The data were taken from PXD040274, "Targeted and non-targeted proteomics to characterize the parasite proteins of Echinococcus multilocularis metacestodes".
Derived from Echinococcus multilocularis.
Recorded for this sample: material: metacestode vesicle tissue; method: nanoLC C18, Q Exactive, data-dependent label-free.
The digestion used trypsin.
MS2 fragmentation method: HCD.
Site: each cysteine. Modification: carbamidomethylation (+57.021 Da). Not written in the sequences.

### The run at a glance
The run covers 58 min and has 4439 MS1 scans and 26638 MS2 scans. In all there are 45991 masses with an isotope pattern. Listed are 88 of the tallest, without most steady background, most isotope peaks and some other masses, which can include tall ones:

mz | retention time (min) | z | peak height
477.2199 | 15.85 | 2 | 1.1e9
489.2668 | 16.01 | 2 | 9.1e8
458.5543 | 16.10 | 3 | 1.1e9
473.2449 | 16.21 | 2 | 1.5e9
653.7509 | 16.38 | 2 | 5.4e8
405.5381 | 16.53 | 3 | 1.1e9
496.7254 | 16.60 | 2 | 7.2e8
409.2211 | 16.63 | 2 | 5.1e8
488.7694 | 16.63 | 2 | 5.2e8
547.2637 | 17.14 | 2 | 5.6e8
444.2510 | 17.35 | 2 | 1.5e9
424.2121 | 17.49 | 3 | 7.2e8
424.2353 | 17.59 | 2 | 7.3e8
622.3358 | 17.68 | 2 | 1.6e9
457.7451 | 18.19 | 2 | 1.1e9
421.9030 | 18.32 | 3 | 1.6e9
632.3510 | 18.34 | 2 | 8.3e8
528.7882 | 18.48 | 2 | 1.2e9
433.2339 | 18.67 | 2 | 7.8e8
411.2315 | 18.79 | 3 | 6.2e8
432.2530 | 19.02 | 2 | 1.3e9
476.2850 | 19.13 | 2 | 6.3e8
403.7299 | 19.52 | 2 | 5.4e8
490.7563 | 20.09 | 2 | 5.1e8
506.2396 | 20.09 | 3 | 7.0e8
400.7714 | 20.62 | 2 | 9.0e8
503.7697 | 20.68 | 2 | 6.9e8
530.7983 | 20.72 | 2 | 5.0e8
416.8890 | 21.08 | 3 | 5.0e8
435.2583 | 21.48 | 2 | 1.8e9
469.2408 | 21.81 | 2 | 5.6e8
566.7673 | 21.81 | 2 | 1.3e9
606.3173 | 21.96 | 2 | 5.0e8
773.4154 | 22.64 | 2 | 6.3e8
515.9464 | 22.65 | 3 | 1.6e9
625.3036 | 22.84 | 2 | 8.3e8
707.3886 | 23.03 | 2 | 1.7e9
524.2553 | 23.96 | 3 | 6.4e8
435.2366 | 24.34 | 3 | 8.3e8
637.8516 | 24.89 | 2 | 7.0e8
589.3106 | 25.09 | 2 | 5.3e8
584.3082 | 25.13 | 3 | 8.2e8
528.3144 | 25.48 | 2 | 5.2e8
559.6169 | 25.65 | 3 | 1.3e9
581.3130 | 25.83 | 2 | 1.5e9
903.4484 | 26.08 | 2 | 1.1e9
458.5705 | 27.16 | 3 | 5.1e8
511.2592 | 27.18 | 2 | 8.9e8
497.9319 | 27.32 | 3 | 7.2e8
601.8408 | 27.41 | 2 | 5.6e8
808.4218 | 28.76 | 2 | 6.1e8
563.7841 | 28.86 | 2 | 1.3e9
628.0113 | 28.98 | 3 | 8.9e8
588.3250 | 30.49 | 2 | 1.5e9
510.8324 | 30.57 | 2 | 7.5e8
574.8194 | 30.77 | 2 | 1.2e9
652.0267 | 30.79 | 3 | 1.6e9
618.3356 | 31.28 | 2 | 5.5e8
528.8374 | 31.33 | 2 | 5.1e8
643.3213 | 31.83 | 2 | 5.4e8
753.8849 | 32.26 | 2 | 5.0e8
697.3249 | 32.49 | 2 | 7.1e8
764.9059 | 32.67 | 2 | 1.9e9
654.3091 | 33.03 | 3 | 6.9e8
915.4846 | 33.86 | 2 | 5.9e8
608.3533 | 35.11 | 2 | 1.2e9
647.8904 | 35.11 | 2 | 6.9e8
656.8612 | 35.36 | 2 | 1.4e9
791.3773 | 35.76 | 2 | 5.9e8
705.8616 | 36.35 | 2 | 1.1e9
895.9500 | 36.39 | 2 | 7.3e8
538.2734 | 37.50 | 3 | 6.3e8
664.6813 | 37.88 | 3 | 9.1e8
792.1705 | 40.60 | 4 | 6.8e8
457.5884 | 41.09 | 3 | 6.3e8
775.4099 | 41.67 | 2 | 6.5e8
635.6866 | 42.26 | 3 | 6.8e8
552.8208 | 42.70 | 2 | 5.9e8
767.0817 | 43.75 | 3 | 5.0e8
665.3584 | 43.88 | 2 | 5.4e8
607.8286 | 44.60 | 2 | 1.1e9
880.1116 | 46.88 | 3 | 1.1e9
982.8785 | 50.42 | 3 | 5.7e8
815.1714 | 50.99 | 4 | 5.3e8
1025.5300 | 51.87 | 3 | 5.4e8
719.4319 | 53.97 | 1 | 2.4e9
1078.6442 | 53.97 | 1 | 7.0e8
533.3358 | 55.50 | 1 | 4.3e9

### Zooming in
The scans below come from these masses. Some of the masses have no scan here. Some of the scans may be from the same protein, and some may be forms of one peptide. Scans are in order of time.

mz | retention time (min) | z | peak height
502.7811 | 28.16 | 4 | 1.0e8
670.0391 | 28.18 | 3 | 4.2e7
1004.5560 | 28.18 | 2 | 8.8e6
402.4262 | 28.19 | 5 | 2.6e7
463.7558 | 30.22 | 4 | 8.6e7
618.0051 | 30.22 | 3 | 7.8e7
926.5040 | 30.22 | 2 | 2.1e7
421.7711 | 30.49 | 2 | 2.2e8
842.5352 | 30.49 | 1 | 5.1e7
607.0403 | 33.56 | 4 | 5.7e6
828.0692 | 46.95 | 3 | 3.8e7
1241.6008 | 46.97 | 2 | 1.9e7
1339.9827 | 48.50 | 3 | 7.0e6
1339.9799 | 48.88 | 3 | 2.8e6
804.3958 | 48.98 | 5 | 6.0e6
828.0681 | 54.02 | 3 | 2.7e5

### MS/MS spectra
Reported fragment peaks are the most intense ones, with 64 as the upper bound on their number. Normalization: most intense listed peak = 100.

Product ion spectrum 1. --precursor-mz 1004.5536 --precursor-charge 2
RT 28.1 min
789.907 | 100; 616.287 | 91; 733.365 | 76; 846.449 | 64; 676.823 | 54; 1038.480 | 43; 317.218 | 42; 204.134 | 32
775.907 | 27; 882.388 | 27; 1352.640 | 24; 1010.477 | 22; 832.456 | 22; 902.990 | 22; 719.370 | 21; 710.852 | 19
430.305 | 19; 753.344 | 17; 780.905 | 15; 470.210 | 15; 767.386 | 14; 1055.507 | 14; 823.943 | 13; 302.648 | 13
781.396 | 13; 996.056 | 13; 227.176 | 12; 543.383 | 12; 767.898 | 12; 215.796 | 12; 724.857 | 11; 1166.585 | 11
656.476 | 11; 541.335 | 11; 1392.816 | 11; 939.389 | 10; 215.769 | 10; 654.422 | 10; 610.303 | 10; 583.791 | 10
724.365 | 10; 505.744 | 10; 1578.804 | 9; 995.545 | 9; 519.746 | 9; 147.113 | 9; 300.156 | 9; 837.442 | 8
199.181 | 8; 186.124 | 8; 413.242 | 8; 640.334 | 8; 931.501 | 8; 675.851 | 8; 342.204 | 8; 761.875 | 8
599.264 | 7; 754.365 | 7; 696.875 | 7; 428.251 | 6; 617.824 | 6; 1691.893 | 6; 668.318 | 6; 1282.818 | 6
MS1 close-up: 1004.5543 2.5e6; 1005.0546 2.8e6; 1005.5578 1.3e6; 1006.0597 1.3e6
ID: RLCADHEGVKADILILGK (confidence 99%)
Annotated peaks: y1 = 147.113 | y2-H2O = 186.124 | internal-IL-CO = 199.181 | y2 = 204.134 | internal-IL = 227.176 | internal-ADI = 300.156 | y3 = 317.218 | internal-DIL = 342.204 | internal-ADIL = 413.242 | internal-KADI = 428.251 | y4 = 430.305 | b9²⁺ = 519.746 | y5 = 543.383 | b10²⁺ = 583.791 | b5-NH3 = 599.264 | b11-H2O²⁺ = 610.303 | b5 = 616.287 | y6 = 656.476 | b12²⁺ = 676.823 | b13-H2O²⁺ = 724.365 | b13-NH3²⁺ = 724.857 | b13²⁺ = 733.365 | b6 = 753.344 | b14-H2O²⁺ = 780.905 | b14-NH3²⁺ = 781.396 | b14²⁺ = 789.907 | b15-H2O²⁺ = 837.442 | b15²⁺ = 846.449 | b7 = 882.388 | b16²⁺ = 902.990 | b17²⁺ = 931.501 | prec-H2O²⁺ = 995.545 | prec-H2O²⁺ iso1 = 996.056 | a9 = 1010.477 | b9 = 1038.480 | b12 = 1352.640 | y13 = 1392.816 | b14 = 1578.804 | b15 = 1691.893

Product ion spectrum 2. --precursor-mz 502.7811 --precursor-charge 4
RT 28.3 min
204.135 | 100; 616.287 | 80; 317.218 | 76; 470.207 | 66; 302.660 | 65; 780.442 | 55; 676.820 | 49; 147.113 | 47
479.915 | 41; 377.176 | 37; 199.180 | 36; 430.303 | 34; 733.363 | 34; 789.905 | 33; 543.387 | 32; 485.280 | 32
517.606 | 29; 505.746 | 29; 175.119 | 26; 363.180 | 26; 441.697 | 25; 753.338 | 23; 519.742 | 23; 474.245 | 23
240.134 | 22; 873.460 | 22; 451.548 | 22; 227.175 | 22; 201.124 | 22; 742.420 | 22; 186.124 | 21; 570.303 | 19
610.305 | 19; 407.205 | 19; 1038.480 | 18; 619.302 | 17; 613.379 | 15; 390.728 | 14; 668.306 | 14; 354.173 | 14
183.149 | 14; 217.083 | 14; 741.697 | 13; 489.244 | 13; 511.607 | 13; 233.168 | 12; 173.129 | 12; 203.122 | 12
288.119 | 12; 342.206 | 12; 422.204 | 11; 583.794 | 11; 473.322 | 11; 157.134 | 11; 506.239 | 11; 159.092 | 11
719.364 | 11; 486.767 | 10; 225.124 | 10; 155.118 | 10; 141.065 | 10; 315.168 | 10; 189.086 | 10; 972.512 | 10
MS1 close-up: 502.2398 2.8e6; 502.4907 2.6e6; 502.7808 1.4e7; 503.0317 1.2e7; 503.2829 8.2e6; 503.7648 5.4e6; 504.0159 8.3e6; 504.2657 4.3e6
Same neutral mass as scan 1, at another charge and at about the same time. The peaks in common include that scan's b12²⁺, b13²⁺, b14²⁺, y1, y2, y3, y4 and y5.
ID: RLCADHEGVKADILILGK (confidence 99%)
Annotated peaks: y1 = 147.113 | y2-H2O = 186.124 | internal-IL-CO = 199.180 | y2 = 204.135 | internal-IL = 227.175 | internal-KAD = 315.168 | y3 = 317.218 | b6²⁺ = 377.176 | y4 = 430.303 | b7²⁺ = 441.697 | b12³⁺ = 451.548 | b8²⁺ = 470.207 | b13³⁺ = 489.244 | b9²⁺ = 519.742 | y5 = 543.387 | b10²⁺ = 583.794 | b11-H2O²⁺ = 610.305 | b5 = 616.287 | b11²⁺ = 619.302 | b12-NH3²⁺ = 668.306 | b12²⁺ = 676.820 | b13²⁺ = 733.363 | b6 = 753.338 | b14²⁺ = 789.905 | b9 = 1038.480

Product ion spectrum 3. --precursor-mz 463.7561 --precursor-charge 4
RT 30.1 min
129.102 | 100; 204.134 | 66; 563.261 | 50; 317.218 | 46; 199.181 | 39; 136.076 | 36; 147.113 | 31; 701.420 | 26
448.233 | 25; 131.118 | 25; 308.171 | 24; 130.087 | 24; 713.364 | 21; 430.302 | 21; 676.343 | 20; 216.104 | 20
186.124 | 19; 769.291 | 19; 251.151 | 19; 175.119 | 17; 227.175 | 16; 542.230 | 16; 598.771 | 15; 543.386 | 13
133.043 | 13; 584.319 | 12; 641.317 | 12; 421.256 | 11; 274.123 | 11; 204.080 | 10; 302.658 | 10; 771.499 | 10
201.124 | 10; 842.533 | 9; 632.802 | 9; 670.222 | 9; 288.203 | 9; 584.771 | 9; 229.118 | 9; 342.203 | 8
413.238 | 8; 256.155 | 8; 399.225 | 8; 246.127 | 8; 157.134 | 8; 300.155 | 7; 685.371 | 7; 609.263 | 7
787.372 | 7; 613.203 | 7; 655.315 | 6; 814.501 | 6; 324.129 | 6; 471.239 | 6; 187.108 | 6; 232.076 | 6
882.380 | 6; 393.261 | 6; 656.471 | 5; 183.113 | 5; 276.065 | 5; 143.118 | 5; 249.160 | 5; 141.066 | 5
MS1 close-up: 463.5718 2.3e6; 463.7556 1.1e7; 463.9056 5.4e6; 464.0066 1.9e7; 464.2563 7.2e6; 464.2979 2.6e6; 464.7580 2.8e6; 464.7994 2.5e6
Against scan 1, the neutral mass is about 156.10 Da lighter. Recurring here: that scan's y1, y2, y3, y4, y5 and y6. Moved by the same mass, divided by the ion's charge: scan 1's b9 to 882.380 (b8 here), b12²⁺ to 598.771 (b11²⁺ here), b13²⁺ to 655.315 (b12²⁺ here).
ID: LCADHEGVKADILILGK (confidence 99%)
Annotated peaks: y1-H2O = 129.102 | y1-NH3 = 130.087 | C(cam) immonium = 133.043 | y1 = 147.113 | y2-H2O = 186.124 | y2-NH3 = 187.108 | y2 = 204.134 | a2 = 246.127 | b2 = 274.123 | internal-ADI = 300.155 | y3 = 317.218 | internal-ADH = 324.129 | internal-DIL = 342.203 | internal-ADIL = 413.238 | y4 = 430.302 | y5 = 543.386 | b11²⁺ = 598.771 | b12²⁺ = 655.315 | y6 = 656.471 | y7 = 771.499 | y8 = 842.533 | b8 = 882.380

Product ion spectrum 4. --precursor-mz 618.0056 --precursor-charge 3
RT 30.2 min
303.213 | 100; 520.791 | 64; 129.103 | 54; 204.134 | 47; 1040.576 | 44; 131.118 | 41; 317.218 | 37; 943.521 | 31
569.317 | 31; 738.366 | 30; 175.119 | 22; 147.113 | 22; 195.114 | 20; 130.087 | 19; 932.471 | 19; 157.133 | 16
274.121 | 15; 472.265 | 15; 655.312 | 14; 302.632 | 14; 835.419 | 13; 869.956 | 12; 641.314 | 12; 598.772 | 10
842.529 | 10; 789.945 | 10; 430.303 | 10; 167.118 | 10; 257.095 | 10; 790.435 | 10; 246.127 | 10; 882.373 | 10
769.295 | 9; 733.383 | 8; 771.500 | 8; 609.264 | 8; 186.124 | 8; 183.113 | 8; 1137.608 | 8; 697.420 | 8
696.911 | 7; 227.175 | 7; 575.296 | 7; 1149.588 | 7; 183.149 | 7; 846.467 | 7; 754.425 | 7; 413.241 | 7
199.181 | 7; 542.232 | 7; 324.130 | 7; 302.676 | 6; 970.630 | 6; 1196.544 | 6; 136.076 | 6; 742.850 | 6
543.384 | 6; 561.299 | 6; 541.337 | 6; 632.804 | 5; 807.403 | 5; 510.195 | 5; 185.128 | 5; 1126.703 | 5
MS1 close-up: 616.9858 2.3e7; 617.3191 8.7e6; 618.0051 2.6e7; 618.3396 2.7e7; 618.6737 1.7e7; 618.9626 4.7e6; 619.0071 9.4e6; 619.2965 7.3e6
The same neutral mass as scan 3, at another charge and at about the same time. Recurring here: scan 3's b12²⁺, y1, y2, y3, y4, y5, y7 and y8.
ID: LCADHEGVKADILILGK (confidence 99%)
Annotated peaks: y1-H2O = 129.103 | y1-NH3 = 130.087 | y1 = 147.113 | y2-H2O = 186.124 | y2 = 204.134 | a2 = 246.127 | b2 = 274.121 | y3 = 317.218 | internal-ADH = 324.130 | internal-ADIL = 413.241 | y4 = 430.303 | y5 = 543.384 | b11²⁺ = 598.772 | b12²⁺ = 655.312 | y13²⁺ = 696.911 | y14²⁺ = 754.425 | y7 = 771.500 | y15²⁺ = 789.945 | y8 = 842.529 | y16²⁺ = 869.956 | b8 = 882.373 | y9 = 970.630 | y11 = 1126.703 | b11 = 1196.544

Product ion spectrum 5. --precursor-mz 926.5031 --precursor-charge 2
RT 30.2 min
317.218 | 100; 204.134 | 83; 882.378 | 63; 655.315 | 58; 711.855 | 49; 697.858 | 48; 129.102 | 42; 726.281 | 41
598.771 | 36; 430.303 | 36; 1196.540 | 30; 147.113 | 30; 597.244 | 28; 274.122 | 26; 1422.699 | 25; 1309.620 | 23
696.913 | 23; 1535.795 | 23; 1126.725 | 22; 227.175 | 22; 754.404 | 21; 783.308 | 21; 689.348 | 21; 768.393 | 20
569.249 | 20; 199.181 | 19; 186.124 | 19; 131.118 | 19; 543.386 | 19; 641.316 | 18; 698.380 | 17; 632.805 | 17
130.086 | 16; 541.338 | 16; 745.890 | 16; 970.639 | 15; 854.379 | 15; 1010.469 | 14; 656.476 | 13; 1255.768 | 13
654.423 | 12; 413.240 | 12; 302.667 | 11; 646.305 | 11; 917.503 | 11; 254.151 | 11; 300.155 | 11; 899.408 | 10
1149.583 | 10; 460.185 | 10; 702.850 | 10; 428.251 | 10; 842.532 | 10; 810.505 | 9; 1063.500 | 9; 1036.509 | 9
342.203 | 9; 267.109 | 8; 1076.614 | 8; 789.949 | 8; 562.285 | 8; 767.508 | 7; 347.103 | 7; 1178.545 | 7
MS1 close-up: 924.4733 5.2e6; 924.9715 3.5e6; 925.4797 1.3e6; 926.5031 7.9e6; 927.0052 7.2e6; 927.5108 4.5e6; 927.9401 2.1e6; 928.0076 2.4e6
The same neutral mass as scan 4, in a different charge state and at about the same time. The peaks in common include that scan's y3, y4, y5, y8, y9, y11, y13²⁺ and y15²⁺.
ID: LCADHEGVKADILILGK (confidence 99%)
Annotated peaks: y1-H2O = 129.102 | y1-NH3 = 130.086 | y1 = 147.113 | y2-H2O = 186.124 | internal-IL-CO = 199.181 | y2 = 204.134 | internal-IL = 227.175 | internal-HE = 267.109 | b2 = 274.122 | internal-ADI = 300.155 | y3 = 317.218 | internal-DIL = 342.203 | internal-CAD = 347.103 | internal-ADIL = 413.240 | internal-KADI = 428.251 | y4 = 430.303 | b4 = 460.185 | y5 = 543.386 | a5 = 569.249 | b5 = 597.244 | b11²⁺ = 598.771 | b12-H2O²⁺ = 646.305 | b12²⁺ = 655.315 | y6 = 656.476 | y13²⁺ = 696.913 | b13-H2O²⁺ = 702.850 | b13²⁺ = 711.855 | b6 = 726.281 | b14²⁺ = 768.393 | b7 = 783.308 | y15²⁺ = 789.949 | y8 = 842.532 | a8 = 854.379 | b8 = 882.378 | prec-H2O²⁺ = 917.503 | y9 = 970.639 | b9 = 1010.469 | b10-H2O = 1063.500 | y11 = 1126.725 | b11 = 1196.540 | y12 = 1255.768 | b12 = 1309.620 | b13 = 1422.699 | b14 = 1535.795

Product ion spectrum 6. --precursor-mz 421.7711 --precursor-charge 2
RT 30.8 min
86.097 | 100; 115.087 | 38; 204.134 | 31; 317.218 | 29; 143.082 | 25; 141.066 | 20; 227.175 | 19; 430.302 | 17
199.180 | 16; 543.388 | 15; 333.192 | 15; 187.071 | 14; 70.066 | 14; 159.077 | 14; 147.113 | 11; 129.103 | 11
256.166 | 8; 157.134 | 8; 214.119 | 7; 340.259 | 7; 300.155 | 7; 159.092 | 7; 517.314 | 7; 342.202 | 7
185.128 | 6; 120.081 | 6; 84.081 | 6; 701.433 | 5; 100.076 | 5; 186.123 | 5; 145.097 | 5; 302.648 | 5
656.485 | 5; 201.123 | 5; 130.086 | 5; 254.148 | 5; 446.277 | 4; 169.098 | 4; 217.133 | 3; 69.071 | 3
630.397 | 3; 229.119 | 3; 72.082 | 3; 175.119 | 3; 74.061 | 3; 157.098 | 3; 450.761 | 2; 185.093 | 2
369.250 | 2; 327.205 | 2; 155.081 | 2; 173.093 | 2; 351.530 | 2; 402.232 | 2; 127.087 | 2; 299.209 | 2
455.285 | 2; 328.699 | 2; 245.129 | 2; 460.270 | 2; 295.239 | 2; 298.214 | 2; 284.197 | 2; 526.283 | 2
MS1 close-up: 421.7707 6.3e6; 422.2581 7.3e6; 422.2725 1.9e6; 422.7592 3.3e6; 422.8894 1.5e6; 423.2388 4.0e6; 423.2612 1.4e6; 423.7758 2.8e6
Relative to scan 5, this peptide measures about 1009.46 Da lighter. The peaks in common include scan 5's y1, y2, y3, y4 and y5. Moved by the same mass: that scan's b11 to 187.071 (b2 here), b12 to 300.155 (b3 here).
ID: ADILILGK (confidence 99%)
Annotated peaks: K-NH3 immonium = 84.081 | L/I immonium = 86.097 | y1-H2O = 129.103 | y1-NH3 = 130.086 | y1 = 147.113 | a2 = 159.077 | y2-H2O = 186.123 | b2 = 187.071 | internal-IL-CO = 199.180 | internal-DI-CO = 201.123 | y2 = 204.134 | internal-IL = 227.175 | internal-DI = 229.119 | internal-ILG = 284.197 | y3-H2O = 299.209 | b3 = 300.155 | y3 = 317.218 | internal-ILI = 340.259 | internal-DIL = 342.202 | y4 = 430.302 | internal-DILI = 455.285 | y5 = 543.388
Probable co-eluting peptide: AAALALWK (2+), giving b2 = 143.082 | b3 = 214.119 | b4 = 327.205 | y2 = 333.192 | y3 = 446.277 | y4 = 517.314 | y5 = 630.397 | y6 = 701.433

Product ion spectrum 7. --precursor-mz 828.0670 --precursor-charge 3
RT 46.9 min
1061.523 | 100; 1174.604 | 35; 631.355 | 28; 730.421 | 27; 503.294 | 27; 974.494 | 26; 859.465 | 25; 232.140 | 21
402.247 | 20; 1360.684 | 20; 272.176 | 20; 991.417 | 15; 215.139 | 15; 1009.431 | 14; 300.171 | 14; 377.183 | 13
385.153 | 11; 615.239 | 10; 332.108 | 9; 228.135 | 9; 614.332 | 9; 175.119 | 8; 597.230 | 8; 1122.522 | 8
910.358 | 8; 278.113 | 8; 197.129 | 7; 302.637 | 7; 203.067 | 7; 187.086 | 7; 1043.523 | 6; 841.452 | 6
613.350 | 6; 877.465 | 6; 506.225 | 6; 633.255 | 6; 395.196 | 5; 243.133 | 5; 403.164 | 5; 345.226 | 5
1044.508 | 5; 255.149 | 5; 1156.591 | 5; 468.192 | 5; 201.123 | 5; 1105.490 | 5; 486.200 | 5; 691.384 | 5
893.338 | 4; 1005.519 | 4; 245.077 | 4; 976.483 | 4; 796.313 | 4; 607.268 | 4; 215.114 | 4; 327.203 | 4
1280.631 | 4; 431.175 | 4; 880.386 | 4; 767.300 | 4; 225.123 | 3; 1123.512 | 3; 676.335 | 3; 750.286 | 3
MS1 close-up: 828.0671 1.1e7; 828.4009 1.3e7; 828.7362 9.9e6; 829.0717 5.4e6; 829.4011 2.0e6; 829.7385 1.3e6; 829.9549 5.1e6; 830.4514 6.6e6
ID: ELCTEYNVLWISDEVQTGLGR (confidence 99%)
Annotated peaks: y1 = 175.119 | internal-IS = 201.123 | internal-SD = 203.067 | y2-NH3 = 215.114 | a2 = 215.139 | b2-H2O = 225.123 | internal-VQ = 228.135 | y2 = 232.140 | b2 = 243.133 | internal-DE = 245.077 | internal-LW-CO = 272.176 | internal-YN = 278.113 | internal-LW = 300.171 | internal-NVL = 327.203 | internal-SDE = 332.108 | y3 = 345.226 | internal-YNV = 377.183 | b3-H2O = 385.153 | y4 = 402.247 | b3 = 403.164 | internal-SDEV = 431.175 | b4-H2O = 486.200 | y5 = 503.294 | internal-EYNV = 506.225 | y6-H2O = 613.350 | y6-NH3 = 614.332 | b5-H2O = 615.239 | y6 = 631.355 | b5 = 633.255 | y7 = 730.421 | b6 = 796.313 | y8-H2O = 841.452 | y8 = 859.465 | b7-NH3 = 893.338 | b7 = 910.358 | y9 = 974.494 | b8-H2O = 991.417 | b8 = 1009.431 | y10-H2O = 1043.523 | y10-NH3 = 1044.508 | y10 = 1061.523 | b9-NH3 = 1105.490 | b9 = 1122.522 | y11-H2O = 1156.591 | y11 = 1174.604 | y12 = 1360.684

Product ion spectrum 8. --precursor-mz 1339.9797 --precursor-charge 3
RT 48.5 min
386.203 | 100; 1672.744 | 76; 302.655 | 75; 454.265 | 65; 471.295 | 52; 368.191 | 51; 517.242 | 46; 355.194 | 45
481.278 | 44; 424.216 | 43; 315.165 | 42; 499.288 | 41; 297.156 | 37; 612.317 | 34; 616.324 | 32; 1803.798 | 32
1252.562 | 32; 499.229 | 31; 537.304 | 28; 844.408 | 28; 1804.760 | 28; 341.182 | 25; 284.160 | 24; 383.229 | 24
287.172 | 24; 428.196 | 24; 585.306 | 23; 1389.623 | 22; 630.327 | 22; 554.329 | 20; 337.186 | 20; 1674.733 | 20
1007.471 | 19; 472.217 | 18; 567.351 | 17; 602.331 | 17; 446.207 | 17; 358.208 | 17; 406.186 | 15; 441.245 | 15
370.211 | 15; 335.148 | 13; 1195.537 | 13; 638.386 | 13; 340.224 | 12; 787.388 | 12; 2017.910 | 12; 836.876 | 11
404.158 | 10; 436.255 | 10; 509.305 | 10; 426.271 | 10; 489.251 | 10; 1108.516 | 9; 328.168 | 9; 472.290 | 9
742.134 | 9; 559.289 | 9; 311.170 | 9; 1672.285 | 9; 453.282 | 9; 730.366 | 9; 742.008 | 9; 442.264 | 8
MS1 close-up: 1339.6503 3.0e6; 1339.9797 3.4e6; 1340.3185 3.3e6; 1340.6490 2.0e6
ID: ALSGGLMPVSAVLAN(deam)DEIM(ox)LTIMPGEHGSTYGGNPLACR at M+1 (confidence 75%) or ALSGGLMPVSAVLANDEIM(ox)LTIMPGEHGSTYGGNPLACR at M+2 (confidence 10%)
Annotated peaks for the first candidate: internal-PVS = 284.160 | b4-H2O = 311.170 | internal-LSGG = 315.165 | internal-MPV = 328.168 | y2 = 335.148 | internal-PVSA = 355.194 | a5 = 358.208 | b5-H2O = 368.191 | b5 = 386.203 | y3 = 406.186 | internal-PVSAV = 454.265 | a6 = 471.295 | b6-H2O = 481.278 | b6 = 499.288 | internal-PVSAVL = 567.351 | a7 = 602.331 | b7-H2O = 612.317 | y5 = 616.324 | b7 = 630.327 | y6 = 730.366 | y7 = 787.388 | y16²⁺ = 836.876 | y8 = 844.408 | y9 = 1007.471 | y10 = 1108.516 | y11 = 1195.537 | y12 = 1252.562 | y13 = 1389.623 | y16 = 1672.744 | y17 = 1803.798 | y19 = 2017.910

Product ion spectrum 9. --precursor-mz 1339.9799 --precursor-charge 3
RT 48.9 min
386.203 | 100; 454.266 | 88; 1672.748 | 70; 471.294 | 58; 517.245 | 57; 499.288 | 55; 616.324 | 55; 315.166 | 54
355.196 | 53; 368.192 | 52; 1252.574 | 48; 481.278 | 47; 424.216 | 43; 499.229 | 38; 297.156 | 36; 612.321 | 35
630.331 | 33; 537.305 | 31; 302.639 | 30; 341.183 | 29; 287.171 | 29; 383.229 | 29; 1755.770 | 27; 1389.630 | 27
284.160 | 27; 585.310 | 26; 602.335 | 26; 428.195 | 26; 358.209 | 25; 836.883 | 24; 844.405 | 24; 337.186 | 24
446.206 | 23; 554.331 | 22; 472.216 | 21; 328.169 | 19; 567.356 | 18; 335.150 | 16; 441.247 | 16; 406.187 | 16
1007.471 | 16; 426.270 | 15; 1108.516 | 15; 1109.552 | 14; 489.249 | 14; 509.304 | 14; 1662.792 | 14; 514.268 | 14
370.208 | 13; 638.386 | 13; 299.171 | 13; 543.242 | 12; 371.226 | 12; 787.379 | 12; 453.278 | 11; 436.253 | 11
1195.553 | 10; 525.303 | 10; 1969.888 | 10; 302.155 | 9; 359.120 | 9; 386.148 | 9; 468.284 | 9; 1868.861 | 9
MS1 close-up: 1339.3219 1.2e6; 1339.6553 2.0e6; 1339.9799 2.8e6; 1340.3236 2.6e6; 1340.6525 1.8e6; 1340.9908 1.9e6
ID: ALSGGLMPVSAVLAN(deam)DEIMLTIM(ox)PGEHGSTYGGNPLACR at M+1 (confidence 65%) or ALSGGLMPVSAVLANDEIM(ox)LTIMPGEHGSTYGGNPLACR at M+2 (confidence 10%) or ALSGGLMPVSAVLANDEIMLTIM(ox)PGEHGSTYGGNPLACR at M+2 (confidence 10%)
Annotated peaks for the first candidate: internal-PVS = 284.160 | internal-GLM = 302.155 | internal-LSGG = 315.166 | internal-MPV = 328.169 | y2 = 335.150 | internal-PVSA = 355.196 | a5 = 358.209 | b5-H2O = 368.192 | internal-SAVL = 371.226 | b5 = 386.203 | y3 = 406.187 | internal-PVSAV = 454.266 | a6 = 471.294 | b6-H2O = 481.278 | b6 = 499.288 | a7 = 602.335 | b7-H2O = 612.321 | y5 = 616.324 | b7 = 630.331 | y7 = 787.379 | y16²⁺ = 836.883 | y8 = 844.405 | y9 = 1007.471 | y10 = 1108.516 | y11 = 1195.553 | y12 = 1252.574 | y13 = 1389.630 | y16 = 1672.748 | y18-CH4SO = 1868.861

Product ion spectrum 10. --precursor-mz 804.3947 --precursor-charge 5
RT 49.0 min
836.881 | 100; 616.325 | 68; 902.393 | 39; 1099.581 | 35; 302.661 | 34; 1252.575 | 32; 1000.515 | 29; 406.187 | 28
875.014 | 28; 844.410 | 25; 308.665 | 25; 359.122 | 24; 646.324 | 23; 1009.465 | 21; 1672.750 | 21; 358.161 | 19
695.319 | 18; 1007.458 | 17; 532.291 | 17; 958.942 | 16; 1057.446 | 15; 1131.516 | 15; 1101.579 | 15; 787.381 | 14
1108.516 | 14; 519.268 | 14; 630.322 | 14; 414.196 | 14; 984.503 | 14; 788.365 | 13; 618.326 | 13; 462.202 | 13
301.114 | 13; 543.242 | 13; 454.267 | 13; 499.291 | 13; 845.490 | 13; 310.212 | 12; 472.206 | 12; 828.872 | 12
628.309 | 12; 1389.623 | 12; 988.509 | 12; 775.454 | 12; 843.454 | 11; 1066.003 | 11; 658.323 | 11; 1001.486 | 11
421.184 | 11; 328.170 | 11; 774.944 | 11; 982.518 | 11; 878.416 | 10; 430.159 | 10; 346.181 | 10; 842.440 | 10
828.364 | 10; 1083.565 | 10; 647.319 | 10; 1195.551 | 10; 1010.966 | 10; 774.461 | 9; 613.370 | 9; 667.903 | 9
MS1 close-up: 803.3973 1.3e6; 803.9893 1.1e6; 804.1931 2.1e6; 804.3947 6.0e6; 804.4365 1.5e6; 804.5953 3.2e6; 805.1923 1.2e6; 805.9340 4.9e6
ID: ALSGGLM(ox)PVSAVLANDEIMLTIMPGEHGSTYGGNPLACR at M+2 (confidence 95%) or ALSGGLM(ox)PVSAVLAN(deam)DEIMLTIMPGEHGSTYGGNPLACR at M+1 (confidence 5%)
Annotated peaks for the first candidate: internal-AND = 301.114 | y5²⁺ = 308.665 | internal-MLT-H2O = 328.170 | internal-MLT = 346.181 | internal-DEI = 358.161 | internal-NDE = 359.122 | y3 = 406.187 | y8-NH3²⁺ = 414.196 | internal-PGEH = 421.184 | internal-ANDE = 430.159 | internal-PVSAV = 454.267 | internal-NDEI = 472.206 | b6 = 499.291 | y4 = 519.268 | y5 = 616.325 | a7 = 618.326 | b7-H2O = 628.309 | b7 = 646.324 | y13²⁺ = 695.319 | y7 = 787.381 | y15²⁺ = 788.365 | y16-NH3²⁺ = 828.364 | y16-NH3²⁺ iso1 = 828.872 | y16²⁺ = 836.881 | b9 = 842.440 | y8 = 844.410 | y17²⁺ = 902.393 | y18²⁺ = 958.942 | b11-H2O = 982.518 | b11 = 1000.515 | y9 = 1007.458 | y19²⁺ = 1009.465 | y20²⁺ = 1066.003 | b12 = 1099.581 | y10 = 1108.516 | y21²⁺ = 1131.516 | y11 = 1195.551 | y12 = 1252.575 | y13 = 1389.623 | y16 = 1672.750

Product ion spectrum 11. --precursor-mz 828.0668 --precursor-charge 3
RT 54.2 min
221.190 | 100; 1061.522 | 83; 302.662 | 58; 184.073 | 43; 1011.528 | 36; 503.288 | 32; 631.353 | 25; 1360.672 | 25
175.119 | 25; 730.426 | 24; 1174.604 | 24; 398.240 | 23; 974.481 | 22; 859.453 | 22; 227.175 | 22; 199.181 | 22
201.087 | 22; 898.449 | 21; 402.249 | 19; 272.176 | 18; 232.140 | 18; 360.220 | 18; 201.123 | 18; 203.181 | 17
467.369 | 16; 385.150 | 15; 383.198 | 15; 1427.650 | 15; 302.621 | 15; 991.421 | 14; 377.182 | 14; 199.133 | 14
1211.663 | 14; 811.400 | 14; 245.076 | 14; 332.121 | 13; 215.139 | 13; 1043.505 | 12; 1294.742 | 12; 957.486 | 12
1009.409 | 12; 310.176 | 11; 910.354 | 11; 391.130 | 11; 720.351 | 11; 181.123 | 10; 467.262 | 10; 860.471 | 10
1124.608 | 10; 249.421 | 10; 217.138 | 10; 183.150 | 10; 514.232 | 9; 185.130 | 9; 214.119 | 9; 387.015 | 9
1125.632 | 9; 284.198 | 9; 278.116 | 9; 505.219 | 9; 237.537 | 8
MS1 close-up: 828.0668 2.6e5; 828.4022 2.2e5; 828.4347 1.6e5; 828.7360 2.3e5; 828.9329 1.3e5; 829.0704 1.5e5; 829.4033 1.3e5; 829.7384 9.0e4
Same precursor as scan 7, but 7 min later. The peaks in common include scan 7's y5, y6, y7, y8, y9, y10, y11 and y12.
ID: ELCTEYNVLWISDEVQTGLGR (confidence 99%)
Annotated peaks: y1 = 175.119 | a2 = 215.139 | y2 = 232.140 | internal-YNV = 377.182 | b3-H2O = 385.150 | internal-CTE = 391.130 | y4 = 402.249 | y5 = 503.288 | y6 = 631.353 | y7 = 730.426 | y8 = 859.453 | b7 = 910.354 | y9 = 974.481 | b8-H2O = 991.421 | y10-H2O = 1043.505 | y10 = 1061.522 | y11 = 1174.604 | y12 = 1360.672

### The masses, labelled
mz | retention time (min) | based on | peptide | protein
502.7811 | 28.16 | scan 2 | RLCADHEGVKADILILGK | Ornithine aminotransferase (U6I0U1)
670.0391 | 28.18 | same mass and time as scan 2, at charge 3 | RLCADHEGVKADILILGK | Ornithine aminotransferase (U6I0U1)
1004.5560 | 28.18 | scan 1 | RLCADHEGVKADILILGK | Ornithine aminotransferase (U6I0U1)
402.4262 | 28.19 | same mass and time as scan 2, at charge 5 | RLCADHEGVKADILILGK | Ornithine aminotransferase (U6I0U1)
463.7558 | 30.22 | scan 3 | LCADHEGVKADILILGK | Ornithine aminotransferase (U6I0U1)
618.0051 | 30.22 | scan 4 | LCADHEGVKADILILGK | Ornithine aminotransferase (U6I0U1)
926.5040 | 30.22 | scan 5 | LCADHEGVKADILILGK | Ornithine aminotransferase (U6I0U1)
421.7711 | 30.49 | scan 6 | ADILILGK | Ornithine aminotransferase (U6I0U1)
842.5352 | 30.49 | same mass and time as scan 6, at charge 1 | ADILILGK | Ornithine aminotransferase (U6I0U1)
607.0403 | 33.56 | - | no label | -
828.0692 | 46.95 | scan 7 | ELCTEYNVLWISDEVQTGLGR | Ornithine aminotransferase (U6I0U1)
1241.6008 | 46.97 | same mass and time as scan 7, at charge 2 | ELCTEYNVLWISDEVQTGLGR | Ornithine aminotransferase (U6I0U1)
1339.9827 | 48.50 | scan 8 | ALSGGLMPVSAVLAN(deam)DEIM(ox)LTIMPGEHGSTYGGNPLACR at M+1 (uncertain) | Ornithine aminotransferase (U6I0U1)
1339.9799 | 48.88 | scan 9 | ALSGGLMPVSAVLAN(deam)DEIMLTIM(ox)PGEHGSTYGGNPLACR at M+1 (modification uncertain) | Ornithine aminotransferase (U6I0U1)
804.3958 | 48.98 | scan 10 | ALSGGLM(ox)PVSAVLANDEIMLTIMPGEHGSTYGGNPLACR at M+2 | Ornithine aminotransferase (U6I0U1)
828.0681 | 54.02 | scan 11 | ELCTEYNVLWISDEVQTGLGR | Ornithine aminotransferase (U6I0U1)

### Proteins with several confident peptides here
- Scans 1, 2, 3, 4, 5, 6, 7, 8, 9, 10 and 11: 5 peptides of Ornithine aminotransferase (EmuJ_001032200, U6I0U1). These scans cover residues 223-243 and 247-303 of its 412 residues.